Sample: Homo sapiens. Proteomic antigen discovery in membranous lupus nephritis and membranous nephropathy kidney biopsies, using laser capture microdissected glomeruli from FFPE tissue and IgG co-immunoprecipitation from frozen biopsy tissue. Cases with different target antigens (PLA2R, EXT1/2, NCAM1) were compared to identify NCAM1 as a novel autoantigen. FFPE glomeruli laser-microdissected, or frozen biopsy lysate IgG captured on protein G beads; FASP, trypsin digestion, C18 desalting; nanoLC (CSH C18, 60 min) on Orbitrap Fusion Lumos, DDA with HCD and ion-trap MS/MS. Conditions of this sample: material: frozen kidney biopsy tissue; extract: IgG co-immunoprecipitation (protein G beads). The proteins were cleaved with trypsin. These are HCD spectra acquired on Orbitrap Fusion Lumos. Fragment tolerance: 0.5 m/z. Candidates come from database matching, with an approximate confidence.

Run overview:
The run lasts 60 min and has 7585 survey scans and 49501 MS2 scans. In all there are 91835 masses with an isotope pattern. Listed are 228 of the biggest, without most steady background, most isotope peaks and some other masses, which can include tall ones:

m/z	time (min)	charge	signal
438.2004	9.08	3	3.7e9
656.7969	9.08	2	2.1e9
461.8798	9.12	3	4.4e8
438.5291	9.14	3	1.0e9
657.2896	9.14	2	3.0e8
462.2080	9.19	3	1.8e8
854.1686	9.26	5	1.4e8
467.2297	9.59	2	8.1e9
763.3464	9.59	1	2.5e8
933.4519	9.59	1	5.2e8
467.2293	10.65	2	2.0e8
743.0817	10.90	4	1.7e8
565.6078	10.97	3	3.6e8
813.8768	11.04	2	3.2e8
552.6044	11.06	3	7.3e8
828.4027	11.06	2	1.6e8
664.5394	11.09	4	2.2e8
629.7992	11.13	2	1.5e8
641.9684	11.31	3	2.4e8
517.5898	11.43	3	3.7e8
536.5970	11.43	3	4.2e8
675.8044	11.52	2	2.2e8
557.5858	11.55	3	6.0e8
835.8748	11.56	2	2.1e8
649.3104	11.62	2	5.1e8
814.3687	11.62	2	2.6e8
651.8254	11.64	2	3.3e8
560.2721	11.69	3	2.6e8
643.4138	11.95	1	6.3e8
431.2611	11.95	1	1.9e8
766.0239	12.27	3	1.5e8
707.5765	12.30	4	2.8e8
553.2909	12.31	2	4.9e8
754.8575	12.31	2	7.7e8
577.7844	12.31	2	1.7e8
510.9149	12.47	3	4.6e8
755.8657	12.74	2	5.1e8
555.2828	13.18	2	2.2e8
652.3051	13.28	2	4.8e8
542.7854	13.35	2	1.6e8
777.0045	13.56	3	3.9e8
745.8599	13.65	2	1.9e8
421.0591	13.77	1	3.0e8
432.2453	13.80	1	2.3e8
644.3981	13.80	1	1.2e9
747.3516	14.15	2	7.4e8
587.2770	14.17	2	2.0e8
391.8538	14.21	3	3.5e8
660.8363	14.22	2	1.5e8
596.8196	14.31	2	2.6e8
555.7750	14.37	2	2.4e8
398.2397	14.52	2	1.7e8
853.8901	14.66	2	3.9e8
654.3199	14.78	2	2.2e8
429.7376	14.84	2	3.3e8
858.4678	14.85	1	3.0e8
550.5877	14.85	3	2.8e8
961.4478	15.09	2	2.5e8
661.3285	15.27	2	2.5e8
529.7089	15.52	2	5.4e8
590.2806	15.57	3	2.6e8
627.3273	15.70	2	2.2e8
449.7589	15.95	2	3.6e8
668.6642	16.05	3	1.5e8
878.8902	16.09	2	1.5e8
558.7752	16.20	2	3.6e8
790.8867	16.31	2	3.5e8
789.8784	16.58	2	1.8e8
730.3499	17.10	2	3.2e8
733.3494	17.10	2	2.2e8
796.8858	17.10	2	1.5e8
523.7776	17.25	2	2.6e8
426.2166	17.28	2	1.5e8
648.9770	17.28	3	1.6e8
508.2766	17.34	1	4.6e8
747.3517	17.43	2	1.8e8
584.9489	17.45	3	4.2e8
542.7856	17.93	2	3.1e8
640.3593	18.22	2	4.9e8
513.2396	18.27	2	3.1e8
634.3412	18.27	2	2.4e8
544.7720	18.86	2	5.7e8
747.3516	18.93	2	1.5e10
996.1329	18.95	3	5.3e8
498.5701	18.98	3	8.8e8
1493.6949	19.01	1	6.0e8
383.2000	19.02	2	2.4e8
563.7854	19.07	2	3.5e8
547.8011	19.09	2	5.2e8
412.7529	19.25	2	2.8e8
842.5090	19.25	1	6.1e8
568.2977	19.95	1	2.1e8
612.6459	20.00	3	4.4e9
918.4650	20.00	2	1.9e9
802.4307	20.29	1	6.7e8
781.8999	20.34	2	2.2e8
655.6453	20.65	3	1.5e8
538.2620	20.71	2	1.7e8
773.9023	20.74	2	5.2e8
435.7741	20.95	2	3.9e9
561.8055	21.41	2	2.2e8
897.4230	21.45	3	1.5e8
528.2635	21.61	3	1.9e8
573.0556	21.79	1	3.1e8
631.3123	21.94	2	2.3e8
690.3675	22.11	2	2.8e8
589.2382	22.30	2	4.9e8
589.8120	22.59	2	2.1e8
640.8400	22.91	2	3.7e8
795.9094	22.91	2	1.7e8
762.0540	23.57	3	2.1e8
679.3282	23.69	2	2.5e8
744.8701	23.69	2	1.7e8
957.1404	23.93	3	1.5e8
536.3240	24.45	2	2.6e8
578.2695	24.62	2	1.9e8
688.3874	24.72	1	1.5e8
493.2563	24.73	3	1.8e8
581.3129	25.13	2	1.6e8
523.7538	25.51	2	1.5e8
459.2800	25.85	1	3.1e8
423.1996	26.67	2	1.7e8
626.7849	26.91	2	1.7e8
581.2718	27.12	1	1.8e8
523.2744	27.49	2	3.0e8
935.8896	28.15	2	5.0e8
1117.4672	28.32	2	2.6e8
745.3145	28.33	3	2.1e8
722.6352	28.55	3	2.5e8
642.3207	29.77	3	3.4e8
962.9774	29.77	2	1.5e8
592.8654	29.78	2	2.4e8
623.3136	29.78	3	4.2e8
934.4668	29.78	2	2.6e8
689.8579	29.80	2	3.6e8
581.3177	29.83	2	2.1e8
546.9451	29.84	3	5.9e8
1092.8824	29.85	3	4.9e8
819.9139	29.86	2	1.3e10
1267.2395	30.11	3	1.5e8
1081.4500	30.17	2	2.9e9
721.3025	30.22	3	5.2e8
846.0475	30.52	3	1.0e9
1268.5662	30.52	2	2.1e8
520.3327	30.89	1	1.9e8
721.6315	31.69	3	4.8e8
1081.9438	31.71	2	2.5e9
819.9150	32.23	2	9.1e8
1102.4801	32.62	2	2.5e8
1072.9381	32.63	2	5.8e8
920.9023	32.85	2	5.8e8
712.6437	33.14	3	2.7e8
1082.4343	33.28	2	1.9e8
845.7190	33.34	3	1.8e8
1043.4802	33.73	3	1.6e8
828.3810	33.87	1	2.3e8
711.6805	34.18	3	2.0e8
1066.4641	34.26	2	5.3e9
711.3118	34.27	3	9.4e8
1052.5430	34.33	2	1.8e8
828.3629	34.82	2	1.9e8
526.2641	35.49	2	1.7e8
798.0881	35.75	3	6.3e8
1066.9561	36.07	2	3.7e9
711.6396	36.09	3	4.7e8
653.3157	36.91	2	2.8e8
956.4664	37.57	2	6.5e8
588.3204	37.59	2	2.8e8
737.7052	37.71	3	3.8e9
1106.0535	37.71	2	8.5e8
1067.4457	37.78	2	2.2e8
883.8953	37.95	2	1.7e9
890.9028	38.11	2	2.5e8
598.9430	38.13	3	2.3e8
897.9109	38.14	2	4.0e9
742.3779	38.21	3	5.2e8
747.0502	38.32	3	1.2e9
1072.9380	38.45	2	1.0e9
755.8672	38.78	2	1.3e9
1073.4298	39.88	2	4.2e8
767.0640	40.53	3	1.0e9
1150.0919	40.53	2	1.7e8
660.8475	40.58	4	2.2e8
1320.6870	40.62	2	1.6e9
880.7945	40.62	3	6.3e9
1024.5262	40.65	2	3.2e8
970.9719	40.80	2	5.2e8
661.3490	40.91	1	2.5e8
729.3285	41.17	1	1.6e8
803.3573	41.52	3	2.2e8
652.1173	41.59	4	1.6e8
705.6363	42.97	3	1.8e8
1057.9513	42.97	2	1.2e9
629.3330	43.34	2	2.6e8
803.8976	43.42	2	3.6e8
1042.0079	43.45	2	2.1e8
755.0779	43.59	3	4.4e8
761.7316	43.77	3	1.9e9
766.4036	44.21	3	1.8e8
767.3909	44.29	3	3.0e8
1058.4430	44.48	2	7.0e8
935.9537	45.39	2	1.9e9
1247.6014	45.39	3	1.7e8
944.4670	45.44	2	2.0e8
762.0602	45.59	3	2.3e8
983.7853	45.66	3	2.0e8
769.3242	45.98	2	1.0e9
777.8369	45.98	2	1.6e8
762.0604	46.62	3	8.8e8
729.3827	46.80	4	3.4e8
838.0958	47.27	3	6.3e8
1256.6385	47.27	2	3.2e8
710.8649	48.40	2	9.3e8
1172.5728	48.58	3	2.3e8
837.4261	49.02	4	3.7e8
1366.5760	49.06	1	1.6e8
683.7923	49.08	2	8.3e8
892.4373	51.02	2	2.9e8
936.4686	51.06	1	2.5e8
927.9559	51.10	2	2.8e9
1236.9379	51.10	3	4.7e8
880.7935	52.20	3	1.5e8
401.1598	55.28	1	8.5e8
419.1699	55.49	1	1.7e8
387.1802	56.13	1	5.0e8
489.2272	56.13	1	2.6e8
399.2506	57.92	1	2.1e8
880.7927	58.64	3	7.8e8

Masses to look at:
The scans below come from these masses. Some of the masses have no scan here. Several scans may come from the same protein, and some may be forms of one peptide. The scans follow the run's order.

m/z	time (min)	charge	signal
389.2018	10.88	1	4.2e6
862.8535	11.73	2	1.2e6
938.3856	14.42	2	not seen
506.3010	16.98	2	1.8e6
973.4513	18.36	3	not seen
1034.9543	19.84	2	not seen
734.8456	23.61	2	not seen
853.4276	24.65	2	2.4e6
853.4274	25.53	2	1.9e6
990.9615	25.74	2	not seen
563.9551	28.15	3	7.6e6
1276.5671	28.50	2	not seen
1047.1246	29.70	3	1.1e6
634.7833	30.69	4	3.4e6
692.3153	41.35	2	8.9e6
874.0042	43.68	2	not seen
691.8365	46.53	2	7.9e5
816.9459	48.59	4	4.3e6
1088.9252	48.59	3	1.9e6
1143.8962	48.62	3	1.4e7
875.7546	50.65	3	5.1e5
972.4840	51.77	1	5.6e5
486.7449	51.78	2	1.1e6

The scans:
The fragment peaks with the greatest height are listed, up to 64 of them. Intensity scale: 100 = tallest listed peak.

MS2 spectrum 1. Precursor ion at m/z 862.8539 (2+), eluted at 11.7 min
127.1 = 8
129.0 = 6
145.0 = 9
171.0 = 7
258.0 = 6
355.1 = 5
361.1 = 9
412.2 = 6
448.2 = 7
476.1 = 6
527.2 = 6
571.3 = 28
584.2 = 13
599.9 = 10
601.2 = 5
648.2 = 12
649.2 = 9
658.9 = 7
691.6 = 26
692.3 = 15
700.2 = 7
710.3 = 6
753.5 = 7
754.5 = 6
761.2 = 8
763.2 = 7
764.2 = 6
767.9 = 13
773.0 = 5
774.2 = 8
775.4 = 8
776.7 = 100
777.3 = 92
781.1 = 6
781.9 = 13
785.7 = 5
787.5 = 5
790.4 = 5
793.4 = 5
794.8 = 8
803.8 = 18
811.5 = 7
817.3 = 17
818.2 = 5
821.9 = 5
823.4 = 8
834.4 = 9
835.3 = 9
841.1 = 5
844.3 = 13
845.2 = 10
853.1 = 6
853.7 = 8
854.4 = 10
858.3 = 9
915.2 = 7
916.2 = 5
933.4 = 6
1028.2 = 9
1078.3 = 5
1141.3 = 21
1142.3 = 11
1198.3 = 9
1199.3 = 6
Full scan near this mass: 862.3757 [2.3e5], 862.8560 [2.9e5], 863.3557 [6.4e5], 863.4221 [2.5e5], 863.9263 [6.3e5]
Ranking:
  GDP[+15.9949]GPSGP[+15.9949]P[+15.9949]GPP[+15.9949]GDDGER, fair
Source protein: Collagen alpha-1(V) chain (COL5A1, P20908), if the peptide is right
Assignments:
145.0	a2
258.0	a3
361.1	y3
412.2	a5
476.1	y4
527.2	b6
571.3	y11^2
584.2	b7
599.9	y12^2
648.2	y6
691.6	y14^2
761.2	y7
767.9	y16-H2O^2
776.7	y16^2
834.4	y17^2
853.7	precursor-H2O^2
858.3	y8
915.2	y9
1028.2	y10
1141.3	y11
1142.3	y11 13C
1198.3	y12
1199.3	y12 13C

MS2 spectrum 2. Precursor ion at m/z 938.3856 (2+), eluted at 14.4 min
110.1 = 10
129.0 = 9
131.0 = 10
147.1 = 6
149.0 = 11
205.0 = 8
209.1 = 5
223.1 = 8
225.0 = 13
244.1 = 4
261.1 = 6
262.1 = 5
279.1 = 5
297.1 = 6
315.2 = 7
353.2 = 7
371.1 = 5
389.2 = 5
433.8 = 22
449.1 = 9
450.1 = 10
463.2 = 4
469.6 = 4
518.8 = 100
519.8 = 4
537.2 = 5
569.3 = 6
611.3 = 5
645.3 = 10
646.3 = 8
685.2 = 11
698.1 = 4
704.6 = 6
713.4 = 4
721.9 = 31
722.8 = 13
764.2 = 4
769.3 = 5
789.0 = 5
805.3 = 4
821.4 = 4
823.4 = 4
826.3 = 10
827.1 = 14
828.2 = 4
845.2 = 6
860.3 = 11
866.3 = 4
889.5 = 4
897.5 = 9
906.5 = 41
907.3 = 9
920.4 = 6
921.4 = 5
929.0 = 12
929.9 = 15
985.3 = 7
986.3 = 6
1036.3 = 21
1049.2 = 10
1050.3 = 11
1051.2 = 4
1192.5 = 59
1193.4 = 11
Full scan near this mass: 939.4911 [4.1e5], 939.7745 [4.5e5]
Ranking:
  HSQTDQ[+0.9840]EPM[+15.9949]C[+57.0215]PVGMNK, fair
  HSQTDQ[+0.9840]EP[+15.9949]MC[+57.0215]PVGMNK, speculative
These differ only in where the modification sits.
Source protein: Collagen alpha-2(IV) chain (COL4A2, P08572)
Assignments, taking the likeliest candidate:
129.0	y1-H2O
147.1	y1
225.0	b2
244.1	y2-NH3
261.1	y2
353.2	b3
449.1	y4
569.3	b5
645.3	y6
698.1	b6
805.3	y7
826.3	y14^2
827.1	b7
828.2	b7 13C
929.0	precursor-H2O^2
1049.2	y9

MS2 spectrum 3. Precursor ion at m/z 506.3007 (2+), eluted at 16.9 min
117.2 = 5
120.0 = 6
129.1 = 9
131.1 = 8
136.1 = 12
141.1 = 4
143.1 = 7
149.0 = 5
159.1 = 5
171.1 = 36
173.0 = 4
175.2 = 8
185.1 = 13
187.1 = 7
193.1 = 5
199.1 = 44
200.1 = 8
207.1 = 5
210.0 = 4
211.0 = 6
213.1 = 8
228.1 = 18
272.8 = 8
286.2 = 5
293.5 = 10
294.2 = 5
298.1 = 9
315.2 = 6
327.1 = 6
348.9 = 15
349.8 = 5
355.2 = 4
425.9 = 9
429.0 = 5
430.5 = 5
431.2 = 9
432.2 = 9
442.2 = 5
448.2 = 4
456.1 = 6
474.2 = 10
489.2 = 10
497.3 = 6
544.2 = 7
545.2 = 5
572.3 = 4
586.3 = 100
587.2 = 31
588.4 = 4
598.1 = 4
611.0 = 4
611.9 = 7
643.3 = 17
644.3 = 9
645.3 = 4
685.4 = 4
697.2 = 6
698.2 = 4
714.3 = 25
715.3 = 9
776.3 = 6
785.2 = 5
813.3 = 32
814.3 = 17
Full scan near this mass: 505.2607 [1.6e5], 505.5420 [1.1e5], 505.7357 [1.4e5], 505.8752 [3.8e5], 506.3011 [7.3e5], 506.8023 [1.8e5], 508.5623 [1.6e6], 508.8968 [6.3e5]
Ranking:
  VVVQPGGSLR, firm
Source protein: Immunoglobulin heavy variable 3-43D (IGHV3-43D, P0DP04) (or a close relative)
Assignments:
171.1	a2
175.2	y1
199.1	b2
293.5	y6^2
298.1	b3
348.9	y7-H2O^2
432.2	y4
489.2	y5
497.3	precursor-H2O^2
586.3	y6
587.2	y6 13C
697.2	y7-NH3
714.3	y7
715.3	y7 13C
813.3	y8
814.3	y8 13C

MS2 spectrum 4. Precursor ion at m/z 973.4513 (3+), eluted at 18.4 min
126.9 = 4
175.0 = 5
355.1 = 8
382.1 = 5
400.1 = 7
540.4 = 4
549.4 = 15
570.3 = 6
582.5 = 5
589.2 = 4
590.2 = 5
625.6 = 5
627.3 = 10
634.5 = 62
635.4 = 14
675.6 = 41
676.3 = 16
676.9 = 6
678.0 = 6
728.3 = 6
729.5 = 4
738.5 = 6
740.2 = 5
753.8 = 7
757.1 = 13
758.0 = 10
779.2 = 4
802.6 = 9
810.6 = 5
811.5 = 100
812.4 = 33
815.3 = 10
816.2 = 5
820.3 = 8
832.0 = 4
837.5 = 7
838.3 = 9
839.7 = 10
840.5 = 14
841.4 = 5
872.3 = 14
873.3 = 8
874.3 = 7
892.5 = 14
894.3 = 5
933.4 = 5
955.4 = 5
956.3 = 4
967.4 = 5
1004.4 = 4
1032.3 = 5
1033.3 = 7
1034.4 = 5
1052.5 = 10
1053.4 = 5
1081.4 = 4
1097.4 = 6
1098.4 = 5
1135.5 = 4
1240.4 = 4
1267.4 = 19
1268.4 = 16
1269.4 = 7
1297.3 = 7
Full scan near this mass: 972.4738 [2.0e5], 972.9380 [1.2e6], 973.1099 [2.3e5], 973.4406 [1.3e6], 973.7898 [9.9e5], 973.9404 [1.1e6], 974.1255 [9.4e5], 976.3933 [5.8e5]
Ranking:
  GPTGSP[+15.9949]GTSGPP[+15.9949]GSAGPP[+15.9949]GSP[+15.9949]GPQGSTGPQGIR, speculative
Source protein: Collagen alpha-2(V) chain (COL5A2, P05997), if the peptide is right
Assignments:
126.9	a2
175.0	y1
382.1	b5-H2O
400.1	b5
549.4	y11^2
627.3	y6
634.5	y13^2
728.3	y7
740.2	b9-H2O
811.5	y17^2
815.3	y8
816.2	y8 13C
839.7	y18^2
872.3	y9
873.3	y9 13C
894.3	b11-H2O
1052.5	y23^2 or b25^2
1097.4	y11
1098.4	y11 13C
1240.4	b15
1267.4	y13
1268.4	y13 13C
1297.3	b16

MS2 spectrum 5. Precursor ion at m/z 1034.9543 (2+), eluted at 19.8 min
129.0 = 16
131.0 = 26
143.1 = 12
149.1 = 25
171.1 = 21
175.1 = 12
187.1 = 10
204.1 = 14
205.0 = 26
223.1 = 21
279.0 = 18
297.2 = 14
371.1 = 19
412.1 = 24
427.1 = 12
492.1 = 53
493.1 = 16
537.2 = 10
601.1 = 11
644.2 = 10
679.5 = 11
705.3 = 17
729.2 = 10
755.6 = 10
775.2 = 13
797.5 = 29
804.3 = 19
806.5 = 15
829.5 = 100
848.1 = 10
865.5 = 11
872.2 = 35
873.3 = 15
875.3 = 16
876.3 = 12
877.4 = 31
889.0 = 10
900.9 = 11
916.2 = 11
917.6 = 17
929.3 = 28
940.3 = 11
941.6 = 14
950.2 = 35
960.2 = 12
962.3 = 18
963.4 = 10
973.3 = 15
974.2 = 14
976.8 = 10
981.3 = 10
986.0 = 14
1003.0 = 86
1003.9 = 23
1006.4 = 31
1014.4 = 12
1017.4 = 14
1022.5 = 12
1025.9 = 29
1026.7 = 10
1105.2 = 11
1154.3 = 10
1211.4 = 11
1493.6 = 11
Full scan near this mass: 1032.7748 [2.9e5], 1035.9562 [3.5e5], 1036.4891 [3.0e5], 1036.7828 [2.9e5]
Ranking:
  GP[+15.9949]P[+15.9949]GAP[+15.9949]GEM[+15.9949]GPQGPPGEP[+15.9949]GFR, fair
Source protein: Collagen alpha-2(IV) chain (COL4A2, P08572), if the peptide is right
Assignments:
143.1	a2
171.1	b2
175.1	y1
412.1	b5
492.1	y4
493.1	y4 13C
775.2	y7
829.5	y16^2
872.2	y8
873.3	y8 13C
929.3	y9
950.2	y19^2
1006.4	y20^2
1025.9	precursor-H2O^2
1211.4	y12

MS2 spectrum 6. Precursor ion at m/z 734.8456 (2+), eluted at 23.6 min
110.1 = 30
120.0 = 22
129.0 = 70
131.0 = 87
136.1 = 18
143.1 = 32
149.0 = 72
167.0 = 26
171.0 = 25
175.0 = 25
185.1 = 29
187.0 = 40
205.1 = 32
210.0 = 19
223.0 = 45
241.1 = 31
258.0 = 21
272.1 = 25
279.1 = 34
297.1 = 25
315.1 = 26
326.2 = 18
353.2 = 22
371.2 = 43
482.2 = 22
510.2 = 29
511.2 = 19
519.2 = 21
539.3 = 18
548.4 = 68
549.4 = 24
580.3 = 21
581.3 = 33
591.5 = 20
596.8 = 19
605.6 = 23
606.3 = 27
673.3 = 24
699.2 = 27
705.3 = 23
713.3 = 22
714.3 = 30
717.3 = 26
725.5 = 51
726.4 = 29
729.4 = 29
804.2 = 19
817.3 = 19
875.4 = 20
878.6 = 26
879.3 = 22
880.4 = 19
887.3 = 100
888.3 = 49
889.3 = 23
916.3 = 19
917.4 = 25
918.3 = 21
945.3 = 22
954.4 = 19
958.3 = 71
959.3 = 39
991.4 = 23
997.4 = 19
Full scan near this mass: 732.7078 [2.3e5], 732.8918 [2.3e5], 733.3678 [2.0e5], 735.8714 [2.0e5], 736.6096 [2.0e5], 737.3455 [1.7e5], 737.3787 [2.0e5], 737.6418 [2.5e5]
Ranking:
  AWDHAGGLC[+57.0215]EVPR as its M+1 isotope, firm
Source protein: C-type lectin domain family 18 member B (CLEC18B, Q6UXF7) (or a close relative)
Assignments:
110.1	imm. H
175.0	y1
258.0	b2
272.1	y2
353.2	y3-H2O
371.2	y3
482.2	a4 or y4-H2O
510.2	b4
548.4	y10^2
581.3	b5
725.5	precursor-H2O^2
887.3	y8
888.3	y8 13C
958.3	y9
959.3	y9 13C

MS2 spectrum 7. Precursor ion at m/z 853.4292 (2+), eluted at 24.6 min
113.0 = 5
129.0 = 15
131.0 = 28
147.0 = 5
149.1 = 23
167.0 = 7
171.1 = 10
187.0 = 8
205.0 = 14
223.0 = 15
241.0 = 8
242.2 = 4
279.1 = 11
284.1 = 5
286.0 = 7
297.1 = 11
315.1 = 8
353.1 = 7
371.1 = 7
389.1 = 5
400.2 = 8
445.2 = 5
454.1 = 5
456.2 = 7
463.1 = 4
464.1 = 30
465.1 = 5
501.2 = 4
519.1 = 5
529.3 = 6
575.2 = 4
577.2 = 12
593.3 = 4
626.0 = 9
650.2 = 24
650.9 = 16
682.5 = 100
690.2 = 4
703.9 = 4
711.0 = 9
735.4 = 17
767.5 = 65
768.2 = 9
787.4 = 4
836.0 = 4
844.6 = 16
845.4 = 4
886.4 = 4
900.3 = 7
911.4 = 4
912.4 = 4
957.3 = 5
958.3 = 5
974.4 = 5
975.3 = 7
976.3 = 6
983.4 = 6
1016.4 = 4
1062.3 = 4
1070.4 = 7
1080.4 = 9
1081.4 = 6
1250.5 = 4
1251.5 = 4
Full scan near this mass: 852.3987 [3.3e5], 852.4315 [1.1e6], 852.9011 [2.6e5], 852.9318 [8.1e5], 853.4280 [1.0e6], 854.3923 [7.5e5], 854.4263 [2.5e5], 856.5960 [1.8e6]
Ranking:
  GDP[+15.9949]GP[+15.9949]P[+15.9949]GPPPVILP[+15.9949]GM[+15.9949]K, fair
Source protein: Collagen alpha-2(IV) chain (COL4A2, P08572), if the peptide is right
Assignments:
129.0	y1-H2O
147.0	y1
286.0	b3
315.1	a4
456.2	b5
464.1	y4
465.1	y4 13C
577.2	y5
626.0	b7
682.5	y13^2
690.2	y6
711.0	y14^2
767.5	y15^2
844.6	precursor-H2O^2
886.4	y8
983.4	y9
1016.4	b11
1080.4	y10
1081.4	y10 13C
1250.5	y12

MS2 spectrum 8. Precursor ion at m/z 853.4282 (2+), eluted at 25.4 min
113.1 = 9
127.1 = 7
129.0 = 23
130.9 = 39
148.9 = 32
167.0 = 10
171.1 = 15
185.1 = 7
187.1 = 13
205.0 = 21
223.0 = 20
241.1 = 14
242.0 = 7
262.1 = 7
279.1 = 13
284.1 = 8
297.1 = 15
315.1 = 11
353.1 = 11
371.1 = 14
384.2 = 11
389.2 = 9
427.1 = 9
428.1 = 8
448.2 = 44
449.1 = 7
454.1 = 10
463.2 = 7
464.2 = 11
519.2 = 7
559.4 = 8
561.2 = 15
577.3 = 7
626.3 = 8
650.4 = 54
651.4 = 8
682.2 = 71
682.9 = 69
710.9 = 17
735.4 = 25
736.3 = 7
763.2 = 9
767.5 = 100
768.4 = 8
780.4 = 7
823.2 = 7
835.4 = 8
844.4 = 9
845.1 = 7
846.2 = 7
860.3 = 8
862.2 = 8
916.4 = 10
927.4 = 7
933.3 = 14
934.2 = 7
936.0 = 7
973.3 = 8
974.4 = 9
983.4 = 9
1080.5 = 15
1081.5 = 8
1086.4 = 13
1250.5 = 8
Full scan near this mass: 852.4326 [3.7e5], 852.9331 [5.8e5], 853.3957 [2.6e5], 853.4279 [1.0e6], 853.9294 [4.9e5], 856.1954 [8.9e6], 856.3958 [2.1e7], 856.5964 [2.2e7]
Ranking:
  GDP[+15.9949]GP[+15.9949]P[+15.9949]GPP[+15.9949]PVILP[+15.9949]GMK, speculative
  GDP[+15.9949]GP[+15.9949]P[+15.9949]GPPP[+15.9949]VILP[+15.9949]GMK, speculative
  GDP[+15.9949]GP[+15.9949]P[+15.9949]GPP[+15.9949]PVILPGM[+15.9949]K, speculative
  GDP[+15.9949]GP[+15.9949]P[+15.9949]GPPP[+15.9949]VILPGM[+15.9949]K, speculative
These differ only in where the modification sits.
Source protein: Collagen alpha-2(IV) chain (COL4A2, P08572), if the peptide is right
Assignments, taking the likeliest candidate:
129.0	y1-H2O
315.1	a4
448.2	y4
449.1	y4 13C
561.2	y5
626.3	b7
682.2	y13^2
710.9	y14^2
767.5	y15^2
844.4	precursor-H2O^2
933.3	b10
934.2	b10 13C
983.4	y9
1080.5	y10
1081.5	y10 13C
1250.5	y12

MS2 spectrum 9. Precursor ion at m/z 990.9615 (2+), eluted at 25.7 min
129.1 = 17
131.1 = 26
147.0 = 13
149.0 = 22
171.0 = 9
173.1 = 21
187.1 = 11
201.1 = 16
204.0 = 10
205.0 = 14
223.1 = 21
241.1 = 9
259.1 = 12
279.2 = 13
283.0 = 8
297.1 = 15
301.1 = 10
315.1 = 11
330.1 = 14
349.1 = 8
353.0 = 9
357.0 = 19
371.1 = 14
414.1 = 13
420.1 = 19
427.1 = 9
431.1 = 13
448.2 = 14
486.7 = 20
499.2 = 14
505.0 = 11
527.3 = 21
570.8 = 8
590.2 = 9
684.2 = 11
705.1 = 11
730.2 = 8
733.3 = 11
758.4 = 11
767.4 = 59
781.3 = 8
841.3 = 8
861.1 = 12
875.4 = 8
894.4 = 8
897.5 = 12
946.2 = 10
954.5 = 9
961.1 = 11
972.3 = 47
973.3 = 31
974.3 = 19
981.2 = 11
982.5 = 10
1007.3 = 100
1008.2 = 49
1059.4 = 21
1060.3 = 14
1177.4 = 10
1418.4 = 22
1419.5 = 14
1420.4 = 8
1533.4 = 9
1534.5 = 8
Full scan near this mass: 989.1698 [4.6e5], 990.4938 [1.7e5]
Ranking: none found

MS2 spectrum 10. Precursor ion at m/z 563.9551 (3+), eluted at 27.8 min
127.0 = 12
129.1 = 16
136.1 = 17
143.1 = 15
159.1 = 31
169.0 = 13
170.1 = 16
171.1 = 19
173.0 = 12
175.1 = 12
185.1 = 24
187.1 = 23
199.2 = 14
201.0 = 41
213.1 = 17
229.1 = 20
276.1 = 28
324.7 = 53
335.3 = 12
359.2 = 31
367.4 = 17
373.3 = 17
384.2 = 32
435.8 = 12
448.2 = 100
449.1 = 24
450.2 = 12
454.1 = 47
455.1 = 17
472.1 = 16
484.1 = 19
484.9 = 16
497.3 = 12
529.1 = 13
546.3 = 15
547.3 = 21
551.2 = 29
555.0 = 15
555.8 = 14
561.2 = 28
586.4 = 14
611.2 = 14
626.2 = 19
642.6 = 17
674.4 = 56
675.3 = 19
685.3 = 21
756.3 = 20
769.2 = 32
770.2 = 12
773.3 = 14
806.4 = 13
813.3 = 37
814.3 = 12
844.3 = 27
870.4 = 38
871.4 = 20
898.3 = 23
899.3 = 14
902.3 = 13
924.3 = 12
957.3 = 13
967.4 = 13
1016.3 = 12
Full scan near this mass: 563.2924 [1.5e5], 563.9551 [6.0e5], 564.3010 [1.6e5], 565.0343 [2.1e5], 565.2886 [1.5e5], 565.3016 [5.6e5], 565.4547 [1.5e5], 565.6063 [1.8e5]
Ranking:
  GDP[+15.9949]GP[+15.9949]P[+15.9949]GPPPVILP[+15.9949]GMK, tentative
  GDP[+15.9949]GPP[+15.9949]GP[+15.9949]PPVILP[+15.9949]GMK, speculative
These differ only in where the modification sits.
Source protein: Collagen alpha-2(IV) chain (COL4A2, P08572), if the peptide is right
Assignments, taking the likeliest candidate:
129.1	y1-H2O
173.0	b2
335.3	y3
435.8	y8^2
448.2	y4
449.1	y4 13C
484.1	y9^2
551.2	b6-H2O
561.2	y5 or y11^2
626.2	b7
674.4	y6
675.3	y6 13C
773.3	y7
870.4	y8
871.4	y8 13C
967.4	y9
1016.3	b11

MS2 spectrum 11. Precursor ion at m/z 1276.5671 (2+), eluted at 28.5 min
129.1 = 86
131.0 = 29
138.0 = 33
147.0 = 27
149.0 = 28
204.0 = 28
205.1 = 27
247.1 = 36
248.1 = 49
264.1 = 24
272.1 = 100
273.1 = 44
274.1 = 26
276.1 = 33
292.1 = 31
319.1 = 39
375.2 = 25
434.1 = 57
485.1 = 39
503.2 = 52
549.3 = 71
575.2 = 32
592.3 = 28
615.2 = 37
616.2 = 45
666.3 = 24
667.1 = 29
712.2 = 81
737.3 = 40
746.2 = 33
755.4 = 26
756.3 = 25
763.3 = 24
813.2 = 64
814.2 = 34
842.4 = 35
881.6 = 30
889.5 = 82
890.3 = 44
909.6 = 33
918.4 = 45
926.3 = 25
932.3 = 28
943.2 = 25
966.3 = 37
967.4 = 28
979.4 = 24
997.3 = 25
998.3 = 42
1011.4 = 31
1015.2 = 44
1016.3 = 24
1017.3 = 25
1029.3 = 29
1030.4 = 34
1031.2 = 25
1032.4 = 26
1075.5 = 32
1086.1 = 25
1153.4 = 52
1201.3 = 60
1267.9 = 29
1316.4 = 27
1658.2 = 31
Ranking:
  VFKQYANDNGVDGEW[+15.9949]TYDDATK, good
Source protein: Immunoglobulin G-binding protein G (spg, P06654, Streptococcus sp.), a common contaminant
Assignments:
147.0	y1
247.1	b2
248.1	y2
319.1	y3
375.2	b3
434.1	y4
503.2	b4
549.3	y5
666.3	b5
712.2	y6
737.3	b6
813.2	y7
814.2	y7 13C
966.3	b8
967.4	b8 13C
997.3	y8-H2O
1015.2	y8
1016.3	y8 13C
1153.4	y20^2
1201.3	y10
1316.4	y11

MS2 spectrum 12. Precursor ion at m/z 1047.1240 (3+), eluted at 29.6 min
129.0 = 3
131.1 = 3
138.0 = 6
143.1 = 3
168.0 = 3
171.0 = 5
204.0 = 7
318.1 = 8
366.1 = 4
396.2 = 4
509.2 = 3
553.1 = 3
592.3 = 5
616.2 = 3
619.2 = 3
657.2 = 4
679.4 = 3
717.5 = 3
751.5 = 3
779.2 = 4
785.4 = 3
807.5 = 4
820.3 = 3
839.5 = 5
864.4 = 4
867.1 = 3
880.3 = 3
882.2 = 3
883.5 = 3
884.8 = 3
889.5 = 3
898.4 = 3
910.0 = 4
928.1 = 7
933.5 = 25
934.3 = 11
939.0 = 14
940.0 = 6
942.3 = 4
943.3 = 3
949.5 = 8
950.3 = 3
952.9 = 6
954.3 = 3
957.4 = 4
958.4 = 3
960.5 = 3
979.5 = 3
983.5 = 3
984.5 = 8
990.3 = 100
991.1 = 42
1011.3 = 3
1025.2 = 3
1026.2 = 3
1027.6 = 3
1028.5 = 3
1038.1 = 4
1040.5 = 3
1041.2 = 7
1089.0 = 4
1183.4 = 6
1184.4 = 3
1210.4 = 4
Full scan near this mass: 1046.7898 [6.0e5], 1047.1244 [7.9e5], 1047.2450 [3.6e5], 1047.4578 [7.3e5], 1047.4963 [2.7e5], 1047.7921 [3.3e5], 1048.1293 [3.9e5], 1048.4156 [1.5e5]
Ranking: not identified

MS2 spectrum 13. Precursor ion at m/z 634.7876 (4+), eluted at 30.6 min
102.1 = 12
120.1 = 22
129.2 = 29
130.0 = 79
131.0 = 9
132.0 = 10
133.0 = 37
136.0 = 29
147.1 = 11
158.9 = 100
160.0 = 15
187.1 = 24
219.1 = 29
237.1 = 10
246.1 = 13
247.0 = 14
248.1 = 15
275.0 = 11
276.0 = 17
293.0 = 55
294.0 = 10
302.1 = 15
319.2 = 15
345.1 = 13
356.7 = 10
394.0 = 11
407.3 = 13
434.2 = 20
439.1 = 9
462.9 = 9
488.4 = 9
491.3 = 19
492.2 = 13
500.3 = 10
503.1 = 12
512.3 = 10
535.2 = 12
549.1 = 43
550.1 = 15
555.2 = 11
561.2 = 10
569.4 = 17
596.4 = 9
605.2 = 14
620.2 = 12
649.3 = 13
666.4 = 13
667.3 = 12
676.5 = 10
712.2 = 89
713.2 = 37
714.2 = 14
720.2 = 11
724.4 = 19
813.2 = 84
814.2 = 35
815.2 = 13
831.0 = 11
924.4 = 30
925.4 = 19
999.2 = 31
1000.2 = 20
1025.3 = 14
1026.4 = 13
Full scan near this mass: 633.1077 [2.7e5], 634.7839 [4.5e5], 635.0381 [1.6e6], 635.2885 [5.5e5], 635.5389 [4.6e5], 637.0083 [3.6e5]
Against scan 11, the neutral mass is about 16.00 Da lighter. The peaks in common include that scan's b2, y1, y2, y3, y4, y5, y6 and y7. Moved by the same mass: that scan's y8 to 999.2.
Ranking:
  VFKQYANDNGVDGEWTYDDATK, firm
Source protein: Immunoglobulin G-binding protein G (spg, P06654, Streptococcus sp.), a common contaminant
Assignments:
120.1	imm. F
130.0	y1-NH3
136.0	imm. Y
147.1	y1
158.9	imm. W
219.1	a2
247.0	b2
248.1	y2
275.0	y5^2
302.1	y3-NH3
319.2	y3
356.7	y6^2
407.3	y7^2
434.2	y4
500.3	y8^2
549.1	y5
550.1	y5 13C
569.4	b10^2
676.5	b12^2
712.2	y6
713.2	y6 13C
813.2	y7
814.2	y7 13C
999.2	y8
1000.2	y8 13C

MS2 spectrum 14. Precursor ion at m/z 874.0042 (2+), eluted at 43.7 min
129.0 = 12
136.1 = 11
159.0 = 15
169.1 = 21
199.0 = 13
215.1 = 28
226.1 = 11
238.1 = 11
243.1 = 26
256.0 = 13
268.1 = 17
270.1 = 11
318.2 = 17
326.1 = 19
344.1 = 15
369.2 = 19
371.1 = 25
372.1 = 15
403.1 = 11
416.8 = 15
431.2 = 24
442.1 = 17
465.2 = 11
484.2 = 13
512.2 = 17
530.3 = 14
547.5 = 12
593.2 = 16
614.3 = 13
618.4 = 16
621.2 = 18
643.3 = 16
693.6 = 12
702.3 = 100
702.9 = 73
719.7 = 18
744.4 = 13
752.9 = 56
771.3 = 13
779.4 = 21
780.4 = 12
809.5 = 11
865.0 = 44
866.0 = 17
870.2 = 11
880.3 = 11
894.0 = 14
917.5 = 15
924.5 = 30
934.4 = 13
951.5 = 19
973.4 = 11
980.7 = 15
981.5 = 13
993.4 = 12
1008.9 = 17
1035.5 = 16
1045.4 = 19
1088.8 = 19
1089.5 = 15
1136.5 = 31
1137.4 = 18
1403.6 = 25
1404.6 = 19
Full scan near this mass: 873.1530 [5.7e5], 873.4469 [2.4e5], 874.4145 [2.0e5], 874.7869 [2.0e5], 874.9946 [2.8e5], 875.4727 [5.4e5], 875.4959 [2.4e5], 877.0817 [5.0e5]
Ranking:
  ELTPAVTTYKLVINGK, firm
Source protein: Immunoglobulin G-binding protein G (spg, P06654, Streptococcus sp.), a common contaminant
Assignments:
129.0	y1-H2O
136.1	imm. Y
215.1	a2
243.1	b2
318.2	y3
326.1	b3-H2O
344.1	b3
431.2	y4
484.2	a5
512.2	b5
530.3	y5
593.2	b6-H2O
618.4	y11^2
643.3	y6
702.3	y13^2
752.9	y14^2
809.5	y15^2
865.0	precursor-H2O^2
917.5	y8-NH3
934.4	y8
1035.5	y9
1136.5	y10
1137.4	y10 13C

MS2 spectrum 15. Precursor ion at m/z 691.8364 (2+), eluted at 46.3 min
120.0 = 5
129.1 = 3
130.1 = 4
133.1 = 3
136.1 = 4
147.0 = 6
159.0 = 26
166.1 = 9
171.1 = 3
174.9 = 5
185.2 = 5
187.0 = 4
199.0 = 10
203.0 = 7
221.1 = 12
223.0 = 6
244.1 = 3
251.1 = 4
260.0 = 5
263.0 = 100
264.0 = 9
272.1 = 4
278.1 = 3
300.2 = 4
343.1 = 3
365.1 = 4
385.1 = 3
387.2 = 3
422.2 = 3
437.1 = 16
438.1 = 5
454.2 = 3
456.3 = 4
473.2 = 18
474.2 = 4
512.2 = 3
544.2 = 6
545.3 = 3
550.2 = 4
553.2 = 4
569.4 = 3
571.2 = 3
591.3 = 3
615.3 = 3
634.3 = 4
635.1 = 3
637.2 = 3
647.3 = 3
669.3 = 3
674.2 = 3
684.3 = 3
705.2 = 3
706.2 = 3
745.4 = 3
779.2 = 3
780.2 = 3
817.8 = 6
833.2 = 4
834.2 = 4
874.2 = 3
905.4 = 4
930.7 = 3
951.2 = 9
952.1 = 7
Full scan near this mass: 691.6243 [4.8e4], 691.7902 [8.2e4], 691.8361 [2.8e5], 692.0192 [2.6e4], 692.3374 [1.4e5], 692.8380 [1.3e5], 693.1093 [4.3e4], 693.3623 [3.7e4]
Ranking:
  SYWLSTTAPLPM[+15.9949], tentative
  SYWLSTTAPIPM[+15.9949], speculative
  SYWLSTTAPLP[+15.9949]M, speculative
Source protein: Collagen alpha-2(IV) chain (COL4A2, P08572) (or a close relative)
Assignments, taking the likeliest candidate:
136.1	imm. Y
159.0	imm. W
166.1	y1
223.0	a2
251.1	b2
263.0	y2
437.1	b3
438.1	b3 13C
473.2	y4
474.2	y4 13C
544.2	y5
550.2	b4
637.2	b5

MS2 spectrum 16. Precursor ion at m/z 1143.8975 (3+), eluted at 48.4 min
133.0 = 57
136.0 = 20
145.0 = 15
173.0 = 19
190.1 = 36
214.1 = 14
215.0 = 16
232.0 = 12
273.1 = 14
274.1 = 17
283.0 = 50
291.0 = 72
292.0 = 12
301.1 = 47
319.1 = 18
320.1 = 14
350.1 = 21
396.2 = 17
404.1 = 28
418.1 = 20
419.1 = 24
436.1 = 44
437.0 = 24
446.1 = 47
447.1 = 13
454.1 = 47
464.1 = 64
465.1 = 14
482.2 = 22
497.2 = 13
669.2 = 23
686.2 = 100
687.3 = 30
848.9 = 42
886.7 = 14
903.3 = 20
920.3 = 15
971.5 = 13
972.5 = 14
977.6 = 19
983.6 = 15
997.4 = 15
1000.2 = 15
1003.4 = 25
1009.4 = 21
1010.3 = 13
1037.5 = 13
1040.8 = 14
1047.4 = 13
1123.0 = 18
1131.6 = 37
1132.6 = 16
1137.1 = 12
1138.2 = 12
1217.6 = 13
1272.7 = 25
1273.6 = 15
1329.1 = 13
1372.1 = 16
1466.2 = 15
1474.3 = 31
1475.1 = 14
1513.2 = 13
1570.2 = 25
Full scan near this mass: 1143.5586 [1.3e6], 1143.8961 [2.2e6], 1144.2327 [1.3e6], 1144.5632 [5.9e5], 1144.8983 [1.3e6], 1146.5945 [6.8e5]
Ranking: unassigned

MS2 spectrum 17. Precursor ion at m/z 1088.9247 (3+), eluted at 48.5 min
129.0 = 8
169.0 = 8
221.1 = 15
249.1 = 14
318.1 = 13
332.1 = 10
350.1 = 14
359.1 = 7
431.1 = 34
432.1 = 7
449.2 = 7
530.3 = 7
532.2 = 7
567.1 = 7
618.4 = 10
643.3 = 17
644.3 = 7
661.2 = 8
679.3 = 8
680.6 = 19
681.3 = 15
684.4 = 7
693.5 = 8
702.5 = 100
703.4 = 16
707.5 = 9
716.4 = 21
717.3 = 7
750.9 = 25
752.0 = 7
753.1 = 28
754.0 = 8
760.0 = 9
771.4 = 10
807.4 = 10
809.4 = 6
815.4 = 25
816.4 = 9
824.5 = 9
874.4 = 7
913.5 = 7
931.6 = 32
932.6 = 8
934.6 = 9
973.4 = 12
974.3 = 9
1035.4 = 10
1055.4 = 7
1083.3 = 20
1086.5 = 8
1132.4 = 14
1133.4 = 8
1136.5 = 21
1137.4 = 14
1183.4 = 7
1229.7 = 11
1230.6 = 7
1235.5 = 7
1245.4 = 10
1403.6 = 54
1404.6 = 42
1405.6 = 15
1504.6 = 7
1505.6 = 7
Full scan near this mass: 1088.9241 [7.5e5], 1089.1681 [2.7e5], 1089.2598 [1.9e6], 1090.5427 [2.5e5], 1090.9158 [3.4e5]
Relative to scan 14, this peptide measures about 1517.76 Da heavier. The peaks in common include scan 14's y6, y8, y9, y10, y11^2, y13^2, y14^2 and y15^2.
Ranking:
  TFTVTEKPEVIDASELTPAVTTYKLVINGK, firm
Source protein: Immunoglobulin G-binding protein G (spg, P06654, Streptococcus sp.), a common contaminant
Assignments:
129.0	y1-H2O
221.1	a2
249.1	b2
318.1	y3
332.1	b3-H2O
350.1	b3
431.1	y4
432.1	y4 13C
449.2	b4
530.3	y5
532.2	b5-H2O
618.4	y11^2
643.3	y6
644.3	y6 13C
661.2	b6-H2O
679.3	b6
680.6	b12^2
702.5	y13^2
716.4	b13^2
753.1	y14^2
760.0	b14^2
771.4	y7
807.4	b7
809.4	y15^2
815.4	b15-H2O^2
824.5	b15^2
874.4	y16^2
931.6	b17^2
934.6	y8
1035.4	y9
1055.4	y29^3
1132.4	b10
1133.4	b10 13C
1136.5	y10
1137.4	y10 13C
1229.7	y23^2
1235.5	y11
1245.4	b11
1403.6	y13
1404.6	y13 13C
1504.6	y14
1505.6	y14 13C

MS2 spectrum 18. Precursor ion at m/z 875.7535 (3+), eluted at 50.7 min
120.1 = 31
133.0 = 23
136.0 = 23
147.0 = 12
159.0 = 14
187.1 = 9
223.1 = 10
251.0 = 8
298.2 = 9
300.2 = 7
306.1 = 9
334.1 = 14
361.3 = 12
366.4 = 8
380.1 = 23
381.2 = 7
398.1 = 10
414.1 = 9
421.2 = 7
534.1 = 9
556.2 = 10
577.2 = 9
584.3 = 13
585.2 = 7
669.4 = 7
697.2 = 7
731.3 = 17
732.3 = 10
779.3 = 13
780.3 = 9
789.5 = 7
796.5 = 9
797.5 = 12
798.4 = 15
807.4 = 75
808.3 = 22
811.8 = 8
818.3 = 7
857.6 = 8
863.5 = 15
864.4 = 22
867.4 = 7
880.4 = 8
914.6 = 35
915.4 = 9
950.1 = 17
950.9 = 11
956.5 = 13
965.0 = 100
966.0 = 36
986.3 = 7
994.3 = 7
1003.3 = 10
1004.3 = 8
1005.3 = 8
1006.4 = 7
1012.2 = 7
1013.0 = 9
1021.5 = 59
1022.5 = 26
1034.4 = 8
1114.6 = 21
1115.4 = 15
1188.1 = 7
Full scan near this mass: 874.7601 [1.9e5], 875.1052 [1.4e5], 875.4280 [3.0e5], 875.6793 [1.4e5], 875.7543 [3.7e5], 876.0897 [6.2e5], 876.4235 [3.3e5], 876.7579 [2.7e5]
Ranking:
  YSFWLTTIPEQSFQGSPSADTLK and a sodium ion in place of a proton (+21.982 Da), position not fixed by the fragments, good
Source protein: Collagen alpha-2(IV) chain (COL4A2, P08572)
Assignments:
120.1	imm. F
136.0	imm. Y
147.0	y1
159.0	imm. W
223.1	a2
251.0	b2
361.3	y3
366.4	y7^2
380.1	b3-H2O
381.2	b3-H2O 13C
398.1	b3
556.2	a4
584.3	b4
585.2	b4 13C
669.4	a5
697.2	b5
731.3	y7
732.3	y7 13C
798.4	b6
807.4	y15^2
811.8	b13^2
818.3	y8
914.6	y17^2
965.0	y18^2
986.3	y10-NH3
994.3	b8-H2O
1003.3	y10
1021.5	y19^2
1114.6	y20^2
1188.1	y21^2

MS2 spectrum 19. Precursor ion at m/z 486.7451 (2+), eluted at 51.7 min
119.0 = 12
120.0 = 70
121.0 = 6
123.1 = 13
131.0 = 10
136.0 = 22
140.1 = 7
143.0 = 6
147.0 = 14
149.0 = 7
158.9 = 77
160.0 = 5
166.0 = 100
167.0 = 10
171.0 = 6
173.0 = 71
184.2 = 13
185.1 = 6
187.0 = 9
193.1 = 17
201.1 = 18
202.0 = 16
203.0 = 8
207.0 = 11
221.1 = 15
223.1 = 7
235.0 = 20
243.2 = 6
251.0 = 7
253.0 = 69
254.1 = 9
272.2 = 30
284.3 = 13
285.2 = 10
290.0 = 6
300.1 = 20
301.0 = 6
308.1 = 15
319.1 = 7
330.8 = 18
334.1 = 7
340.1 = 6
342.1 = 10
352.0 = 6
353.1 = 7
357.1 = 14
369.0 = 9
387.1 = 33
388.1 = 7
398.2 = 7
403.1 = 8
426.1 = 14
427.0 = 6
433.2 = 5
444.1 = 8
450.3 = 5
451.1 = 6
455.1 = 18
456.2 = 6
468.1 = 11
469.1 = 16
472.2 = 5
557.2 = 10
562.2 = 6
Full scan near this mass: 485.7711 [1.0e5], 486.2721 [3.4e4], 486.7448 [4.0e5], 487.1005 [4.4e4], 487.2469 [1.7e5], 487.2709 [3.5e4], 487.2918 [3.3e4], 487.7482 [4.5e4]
Ranking:
  SLWIGYSF, firm
Source protein: Collagen alpha-2(IV) chain (COL4A2, P08572) (or a close relative)
Assignments:
120.0	imm. F
136.0	imm. Y
158.9	imm. W
166.0	y1
173.0	a2
201.1	b2
235.0	y2-H2O
253.0	y2
369.0	b3-H2O
387.1	b3
388.1	b3 13C
398.2	y3-H2O
455.1	y4-H2O
456.2	y4-H2O 13C
557.2	b5

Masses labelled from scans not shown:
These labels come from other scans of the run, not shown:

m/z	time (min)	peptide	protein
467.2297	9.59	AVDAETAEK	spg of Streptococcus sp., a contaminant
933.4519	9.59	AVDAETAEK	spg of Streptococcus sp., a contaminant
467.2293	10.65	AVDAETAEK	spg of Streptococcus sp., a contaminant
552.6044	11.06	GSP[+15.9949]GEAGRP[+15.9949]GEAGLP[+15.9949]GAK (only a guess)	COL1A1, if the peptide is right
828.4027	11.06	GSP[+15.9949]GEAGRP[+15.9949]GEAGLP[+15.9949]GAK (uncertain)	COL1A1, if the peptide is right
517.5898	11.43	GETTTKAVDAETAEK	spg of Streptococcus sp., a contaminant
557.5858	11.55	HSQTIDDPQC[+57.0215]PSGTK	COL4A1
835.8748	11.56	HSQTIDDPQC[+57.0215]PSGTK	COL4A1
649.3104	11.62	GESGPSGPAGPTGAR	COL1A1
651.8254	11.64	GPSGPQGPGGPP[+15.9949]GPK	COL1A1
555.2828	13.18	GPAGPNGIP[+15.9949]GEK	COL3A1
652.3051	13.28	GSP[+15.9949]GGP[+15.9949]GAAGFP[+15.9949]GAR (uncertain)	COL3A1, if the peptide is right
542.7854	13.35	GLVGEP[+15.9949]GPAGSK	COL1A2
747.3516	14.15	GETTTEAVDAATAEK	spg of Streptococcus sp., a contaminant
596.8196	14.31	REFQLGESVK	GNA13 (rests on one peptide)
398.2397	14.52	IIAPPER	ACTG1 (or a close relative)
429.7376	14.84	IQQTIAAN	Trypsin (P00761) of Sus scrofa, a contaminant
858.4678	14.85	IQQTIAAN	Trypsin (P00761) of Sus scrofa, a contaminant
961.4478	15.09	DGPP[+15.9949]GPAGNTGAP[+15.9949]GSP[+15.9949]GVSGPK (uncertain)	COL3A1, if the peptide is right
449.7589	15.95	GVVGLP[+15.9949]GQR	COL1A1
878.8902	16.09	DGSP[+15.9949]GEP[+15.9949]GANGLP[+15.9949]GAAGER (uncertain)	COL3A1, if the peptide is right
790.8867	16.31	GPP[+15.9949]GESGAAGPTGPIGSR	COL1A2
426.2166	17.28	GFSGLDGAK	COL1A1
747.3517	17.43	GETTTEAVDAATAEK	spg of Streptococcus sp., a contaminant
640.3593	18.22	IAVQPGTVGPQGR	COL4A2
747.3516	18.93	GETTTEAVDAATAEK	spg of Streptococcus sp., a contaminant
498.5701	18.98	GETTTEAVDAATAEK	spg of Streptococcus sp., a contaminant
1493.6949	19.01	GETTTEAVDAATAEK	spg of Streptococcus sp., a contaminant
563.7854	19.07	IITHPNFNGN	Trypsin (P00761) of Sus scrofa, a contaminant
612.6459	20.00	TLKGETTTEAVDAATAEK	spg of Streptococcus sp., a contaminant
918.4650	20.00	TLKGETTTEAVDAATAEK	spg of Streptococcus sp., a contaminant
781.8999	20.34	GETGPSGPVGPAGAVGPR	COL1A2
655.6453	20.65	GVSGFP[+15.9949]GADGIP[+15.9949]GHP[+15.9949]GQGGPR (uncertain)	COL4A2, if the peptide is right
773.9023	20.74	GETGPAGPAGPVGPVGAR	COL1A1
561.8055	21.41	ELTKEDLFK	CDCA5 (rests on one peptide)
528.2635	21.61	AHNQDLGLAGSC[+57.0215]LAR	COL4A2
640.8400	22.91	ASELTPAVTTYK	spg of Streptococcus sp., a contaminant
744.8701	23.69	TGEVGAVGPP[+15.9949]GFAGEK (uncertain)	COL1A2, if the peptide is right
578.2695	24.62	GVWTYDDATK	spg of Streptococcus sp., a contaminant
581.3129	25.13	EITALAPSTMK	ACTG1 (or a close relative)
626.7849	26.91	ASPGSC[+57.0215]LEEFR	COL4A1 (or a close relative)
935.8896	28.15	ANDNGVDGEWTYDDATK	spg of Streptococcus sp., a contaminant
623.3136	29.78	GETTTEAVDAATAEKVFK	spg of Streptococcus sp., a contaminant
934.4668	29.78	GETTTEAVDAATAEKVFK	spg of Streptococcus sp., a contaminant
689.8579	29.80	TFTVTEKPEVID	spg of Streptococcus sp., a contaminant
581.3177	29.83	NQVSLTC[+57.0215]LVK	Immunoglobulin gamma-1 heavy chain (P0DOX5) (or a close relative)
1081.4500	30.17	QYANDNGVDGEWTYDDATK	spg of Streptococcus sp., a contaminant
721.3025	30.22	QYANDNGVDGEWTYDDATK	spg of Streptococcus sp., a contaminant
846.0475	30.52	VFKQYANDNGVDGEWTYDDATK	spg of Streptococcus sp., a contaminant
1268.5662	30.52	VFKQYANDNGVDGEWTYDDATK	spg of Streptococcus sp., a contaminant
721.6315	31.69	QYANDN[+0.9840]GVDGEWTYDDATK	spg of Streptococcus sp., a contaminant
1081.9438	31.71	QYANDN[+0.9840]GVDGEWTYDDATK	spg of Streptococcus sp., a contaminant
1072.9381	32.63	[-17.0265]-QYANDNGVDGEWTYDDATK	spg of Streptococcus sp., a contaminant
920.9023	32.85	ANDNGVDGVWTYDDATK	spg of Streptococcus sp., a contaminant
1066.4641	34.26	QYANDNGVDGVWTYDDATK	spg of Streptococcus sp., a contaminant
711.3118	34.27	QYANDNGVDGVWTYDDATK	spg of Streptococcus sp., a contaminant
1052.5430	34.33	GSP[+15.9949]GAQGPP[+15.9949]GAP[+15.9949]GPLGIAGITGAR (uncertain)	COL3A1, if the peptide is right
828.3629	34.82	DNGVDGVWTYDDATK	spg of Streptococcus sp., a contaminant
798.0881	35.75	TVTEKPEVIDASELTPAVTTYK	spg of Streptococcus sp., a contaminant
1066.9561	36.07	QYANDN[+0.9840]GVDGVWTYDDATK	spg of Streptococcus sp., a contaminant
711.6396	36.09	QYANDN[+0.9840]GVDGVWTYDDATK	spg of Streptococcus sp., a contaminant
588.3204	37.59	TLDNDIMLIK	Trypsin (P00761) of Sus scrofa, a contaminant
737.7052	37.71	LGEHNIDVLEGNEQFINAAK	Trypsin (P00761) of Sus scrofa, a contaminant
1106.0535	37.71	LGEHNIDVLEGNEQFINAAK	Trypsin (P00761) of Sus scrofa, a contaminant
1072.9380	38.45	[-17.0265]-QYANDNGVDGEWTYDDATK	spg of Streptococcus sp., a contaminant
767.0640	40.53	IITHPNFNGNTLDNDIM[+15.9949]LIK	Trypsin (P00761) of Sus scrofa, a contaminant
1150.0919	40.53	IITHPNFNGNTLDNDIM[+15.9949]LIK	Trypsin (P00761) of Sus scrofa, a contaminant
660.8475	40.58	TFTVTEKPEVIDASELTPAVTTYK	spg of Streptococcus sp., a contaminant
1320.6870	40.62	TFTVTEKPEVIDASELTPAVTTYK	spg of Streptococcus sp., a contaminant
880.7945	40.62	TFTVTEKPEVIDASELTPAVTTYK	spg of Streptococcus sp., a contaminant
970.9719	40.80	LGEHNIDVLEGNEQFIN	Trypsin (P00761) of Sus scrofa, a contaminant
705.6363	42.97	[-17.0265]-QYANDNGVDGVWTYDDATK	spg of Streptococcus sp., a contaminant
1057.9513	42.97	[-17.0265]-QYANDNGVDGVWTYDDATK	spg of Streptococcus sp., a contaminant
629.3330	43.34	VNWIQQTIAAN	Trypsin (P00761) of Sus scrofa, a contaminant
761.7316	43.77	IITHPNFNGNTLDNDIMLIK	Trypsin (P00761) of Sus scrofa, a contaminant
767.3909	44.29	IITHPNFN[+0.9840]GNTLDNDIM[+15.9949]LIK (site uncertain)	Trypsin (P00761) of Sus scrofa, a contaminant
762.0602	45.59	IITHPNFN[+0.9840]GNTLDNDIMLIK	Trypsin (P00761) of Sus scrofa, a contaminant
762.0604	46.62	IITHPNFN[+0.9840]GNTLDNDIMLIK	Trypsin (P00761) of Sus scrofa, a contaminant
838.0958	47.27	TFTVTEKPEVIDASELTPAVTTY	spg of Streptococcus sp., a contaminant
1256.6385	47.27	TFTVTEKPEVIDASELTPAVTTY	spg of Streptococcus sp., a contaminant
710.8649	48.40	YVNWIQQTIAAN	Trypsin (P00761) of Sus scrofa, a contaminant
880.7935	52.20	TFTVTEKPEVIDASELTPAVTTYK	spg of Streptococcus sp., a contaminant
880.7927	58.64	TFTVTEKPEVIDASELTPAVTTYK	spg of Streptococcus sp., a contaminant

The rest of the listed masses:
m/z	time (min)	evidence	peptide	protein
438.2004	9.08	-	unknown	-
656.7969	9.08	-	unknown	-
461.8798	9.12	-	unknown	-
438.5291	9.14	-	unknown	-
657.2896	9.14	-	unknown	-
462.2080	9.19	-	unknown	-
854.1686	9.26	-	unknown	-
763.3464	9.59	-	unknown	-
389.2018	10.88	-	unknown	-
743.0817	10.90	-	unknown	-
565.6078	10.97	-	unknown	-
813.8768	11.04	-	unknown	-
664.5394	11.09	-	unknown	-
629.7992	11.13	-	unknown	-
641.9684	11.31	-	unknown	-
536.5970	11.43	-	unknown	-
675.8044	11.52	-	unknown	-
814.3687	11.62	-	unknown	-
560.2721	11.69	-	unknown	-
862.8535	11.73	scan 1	GDP[+15.9949]GPSGP[+15.9949]P[+15.9949]GPP[+15.9949]GDDGER (uncertain)	COL5A1, if the peptide is right
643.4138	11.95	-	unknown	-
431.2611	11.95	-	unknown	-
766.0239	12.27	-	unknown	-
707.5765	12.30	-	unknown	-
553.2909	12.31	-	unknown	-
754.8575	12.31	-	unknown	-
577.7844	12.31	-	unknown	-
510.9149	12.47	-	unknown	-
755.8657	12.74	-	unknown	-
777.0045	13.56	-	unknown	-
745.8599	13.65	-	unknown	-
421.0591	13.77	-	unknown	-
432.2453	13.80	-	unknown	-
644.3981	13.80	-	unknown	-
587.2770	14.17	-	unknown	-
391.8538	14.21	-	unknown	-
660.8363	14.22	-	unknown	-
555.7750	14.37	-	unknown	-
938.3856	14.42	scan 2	HSQTDQ[+0.9840]EPM[+15.9949]C[+57.0215]PVGMNK (site uncertain)	COL4A2
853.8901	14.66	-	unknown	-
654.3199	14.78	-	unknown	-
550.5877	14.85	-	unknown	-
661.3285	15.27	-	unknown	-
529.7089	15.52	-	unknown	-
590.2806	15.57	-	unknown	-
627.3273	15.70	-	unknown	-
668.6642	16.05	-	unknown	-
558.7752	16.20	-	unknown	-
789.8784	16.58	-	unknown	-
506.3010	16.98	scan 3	VVVQPGGSLR	IGHV3-43D (or a close relative)
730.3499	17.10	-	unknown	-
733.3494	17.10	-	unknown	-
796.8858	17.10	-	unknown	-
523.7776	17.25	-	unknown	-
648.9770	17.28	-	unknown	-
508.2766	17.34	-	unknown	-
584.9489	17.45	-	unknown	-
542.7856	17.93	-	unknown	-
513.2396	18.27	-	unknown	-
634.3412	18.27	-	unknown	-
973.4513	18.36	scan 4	GPTGSP[+15.9949]GTSGPP[+15.9949]GSAGPP[+15.9949]GSP[+15.9949]GPQGSTGPQGIR (only a guess)	COL5A2, if the peptide is right
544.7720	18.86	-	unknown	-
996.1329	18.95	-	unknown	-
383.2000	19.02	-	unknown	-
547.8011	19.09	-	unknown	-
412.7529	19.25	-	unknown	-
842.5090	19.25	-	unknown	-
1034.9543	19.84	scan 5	GP[+15.9949]P[+15.9949]GAP[+15.9949]GEM[+15.9949]GPQGPPGEP[+15.9949]GFR (uncertain)	COL4A2, if the peptide is right
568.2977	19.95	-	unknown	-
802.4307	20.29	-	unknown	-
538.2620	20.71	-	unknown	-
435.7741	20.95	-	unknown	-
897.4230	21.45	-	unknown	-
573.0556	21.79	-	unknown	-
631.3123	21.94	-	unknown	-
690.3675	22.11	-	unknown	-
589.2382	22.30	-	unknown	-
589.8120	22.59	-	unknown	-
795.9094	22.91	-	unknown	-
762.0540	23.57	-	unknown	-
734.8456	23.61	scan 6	AWDHAGGLC[+57.0215]EVPR as its M+1 isotope	CLEC18B (or a close relative)
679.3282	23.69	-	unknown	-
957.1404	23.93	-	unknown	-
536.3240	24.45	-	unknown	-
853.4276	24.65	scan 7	GDP[+15.9949]GP[+15.9949]P[+15.9949]GPPPVILP[+15.9949]GM[+15.9949]K (uncertain)	COL4A2, if the peptide is right
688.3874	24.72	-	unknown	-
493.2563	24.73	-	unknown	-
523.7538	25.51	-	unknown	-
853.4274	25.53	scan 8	GDP[+15.9949]GP[+15.9949]P[+15.9949]GPP[+15.9949]PVILP[+15.9949]GMK (only a guess)	COL4A2, if the peptide is right
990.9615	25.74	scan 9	unknown	-
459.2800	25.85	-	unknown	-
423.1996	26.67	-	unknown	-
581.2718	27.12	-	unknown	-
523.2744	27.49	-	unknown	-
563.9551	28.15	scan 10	GDP[+15.9949]GP[+15.9949]P[+15.9949]GPPPVILP[+15.9949]GMK (only a guess)	COL4A2, if the peptide is right
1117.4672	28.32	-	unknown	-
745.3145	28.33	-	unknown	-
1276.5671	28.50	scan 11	VFKQYANDNGVDGEW[+15.9949]TYDDATK	spg of Streptococcus sp., a contaminant
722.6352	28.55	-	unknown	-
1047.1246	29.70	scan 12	unknown	-
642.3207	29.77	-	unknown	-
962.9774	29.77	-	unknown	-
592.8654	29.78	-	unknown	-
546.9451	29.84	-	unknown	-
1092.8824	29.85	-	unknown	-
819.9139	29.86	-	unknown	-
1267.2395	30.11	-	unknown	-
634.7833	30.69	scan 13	VFKQYANDNGVDGEWTYDDATK	spg of Streptococcus sp., a contaminant
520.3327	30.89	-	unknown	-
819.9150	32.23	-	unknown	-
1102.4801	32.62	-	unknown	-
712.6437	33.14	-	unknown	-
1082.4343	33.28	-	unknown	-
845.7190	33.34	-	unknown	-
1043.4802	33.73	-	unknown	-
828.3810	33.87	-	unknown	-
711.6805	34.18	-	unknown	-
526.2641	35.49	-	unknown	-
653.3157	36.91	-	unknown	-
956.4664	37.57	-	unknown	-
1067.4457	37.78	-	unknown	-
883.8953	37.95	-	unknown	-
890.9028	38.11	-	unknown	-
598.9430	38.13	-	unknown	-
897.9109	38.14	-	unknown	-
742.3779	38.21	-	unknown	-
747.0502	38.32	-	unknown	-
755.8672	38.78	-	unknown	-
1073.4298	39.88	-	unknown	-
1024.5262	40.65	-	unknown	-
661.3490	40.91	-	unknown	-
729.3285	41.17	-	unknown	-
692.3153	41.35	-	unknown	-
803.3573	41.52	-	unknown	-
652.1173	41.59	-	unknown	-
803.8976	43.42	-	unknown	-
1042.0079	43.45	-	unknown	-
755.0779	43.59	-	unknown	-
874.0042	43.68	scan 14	ELTPAVTTYKLVINGK	spg of Streptococcus sp., a contaminant
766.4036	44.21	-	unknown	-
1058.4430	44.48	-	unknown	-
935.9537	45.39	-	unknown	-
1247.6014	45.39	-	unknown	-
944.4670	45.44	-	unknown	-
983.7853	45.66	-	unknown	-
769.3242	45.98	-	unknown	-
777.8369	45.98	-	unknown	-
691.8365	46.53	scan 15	SYWLSTTAPLPM[+15.9949] (site uncertain)	COL4A2 (or a close relative)
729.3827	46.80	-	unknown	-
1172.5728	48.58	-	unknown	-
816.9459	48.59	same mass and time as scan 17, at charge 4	TFTVTEKPEVIDASELTPAVTTYKLVINGK	spg of Streptococcus sp., a contaminant
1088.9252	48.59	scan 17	TFTVTEKPEVIDASELTPAVTTYKLVINGK	spg of Streptococcus sp., a contaminant
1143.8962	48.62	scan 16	unknown	-
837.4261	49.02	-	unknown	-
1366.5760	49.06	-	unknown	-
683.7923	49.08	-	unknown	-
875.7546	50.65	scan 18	YSFWLTTIPEQSFQGSPSADTLK, carrying a sodium ion in place of a proton (+21.982 Da) at an undetermined site	COL4A2
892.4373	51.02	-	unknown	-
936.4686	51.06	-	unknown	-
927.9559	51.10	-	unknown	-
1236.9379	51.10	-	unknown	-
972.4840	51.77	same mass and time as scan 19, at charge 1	SLWIGYSF	COL4A2 (or a close relative)
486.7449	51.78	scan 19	SLWIGYSF	COL4A2 (or a close relative)
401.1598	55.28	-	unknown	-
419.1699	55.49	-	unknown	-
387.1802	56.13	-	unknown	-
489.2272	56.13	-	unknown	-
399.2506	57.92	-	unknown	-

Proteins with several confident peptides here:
- Scans 2, 15, 18 and 19: 4 peptides of Collagen alpha-2(IV) chain (COL4A2, P08572). These scans cover residues 1495-1510, 1564-1575, 1618-1625 and 1672-1694 of its 1712 residues. 2 of the peptides could also come from a close relative. Scans 5, 7, 8 and 10 may belong here too.
- Scans 11, 13, 14 and 17: 3 peptides of Immunoglobulin G-binding protein G (spg, P06654, Streptococcus sp.), a common contaminant. These scans cover residues 255-306 of its 448 residues.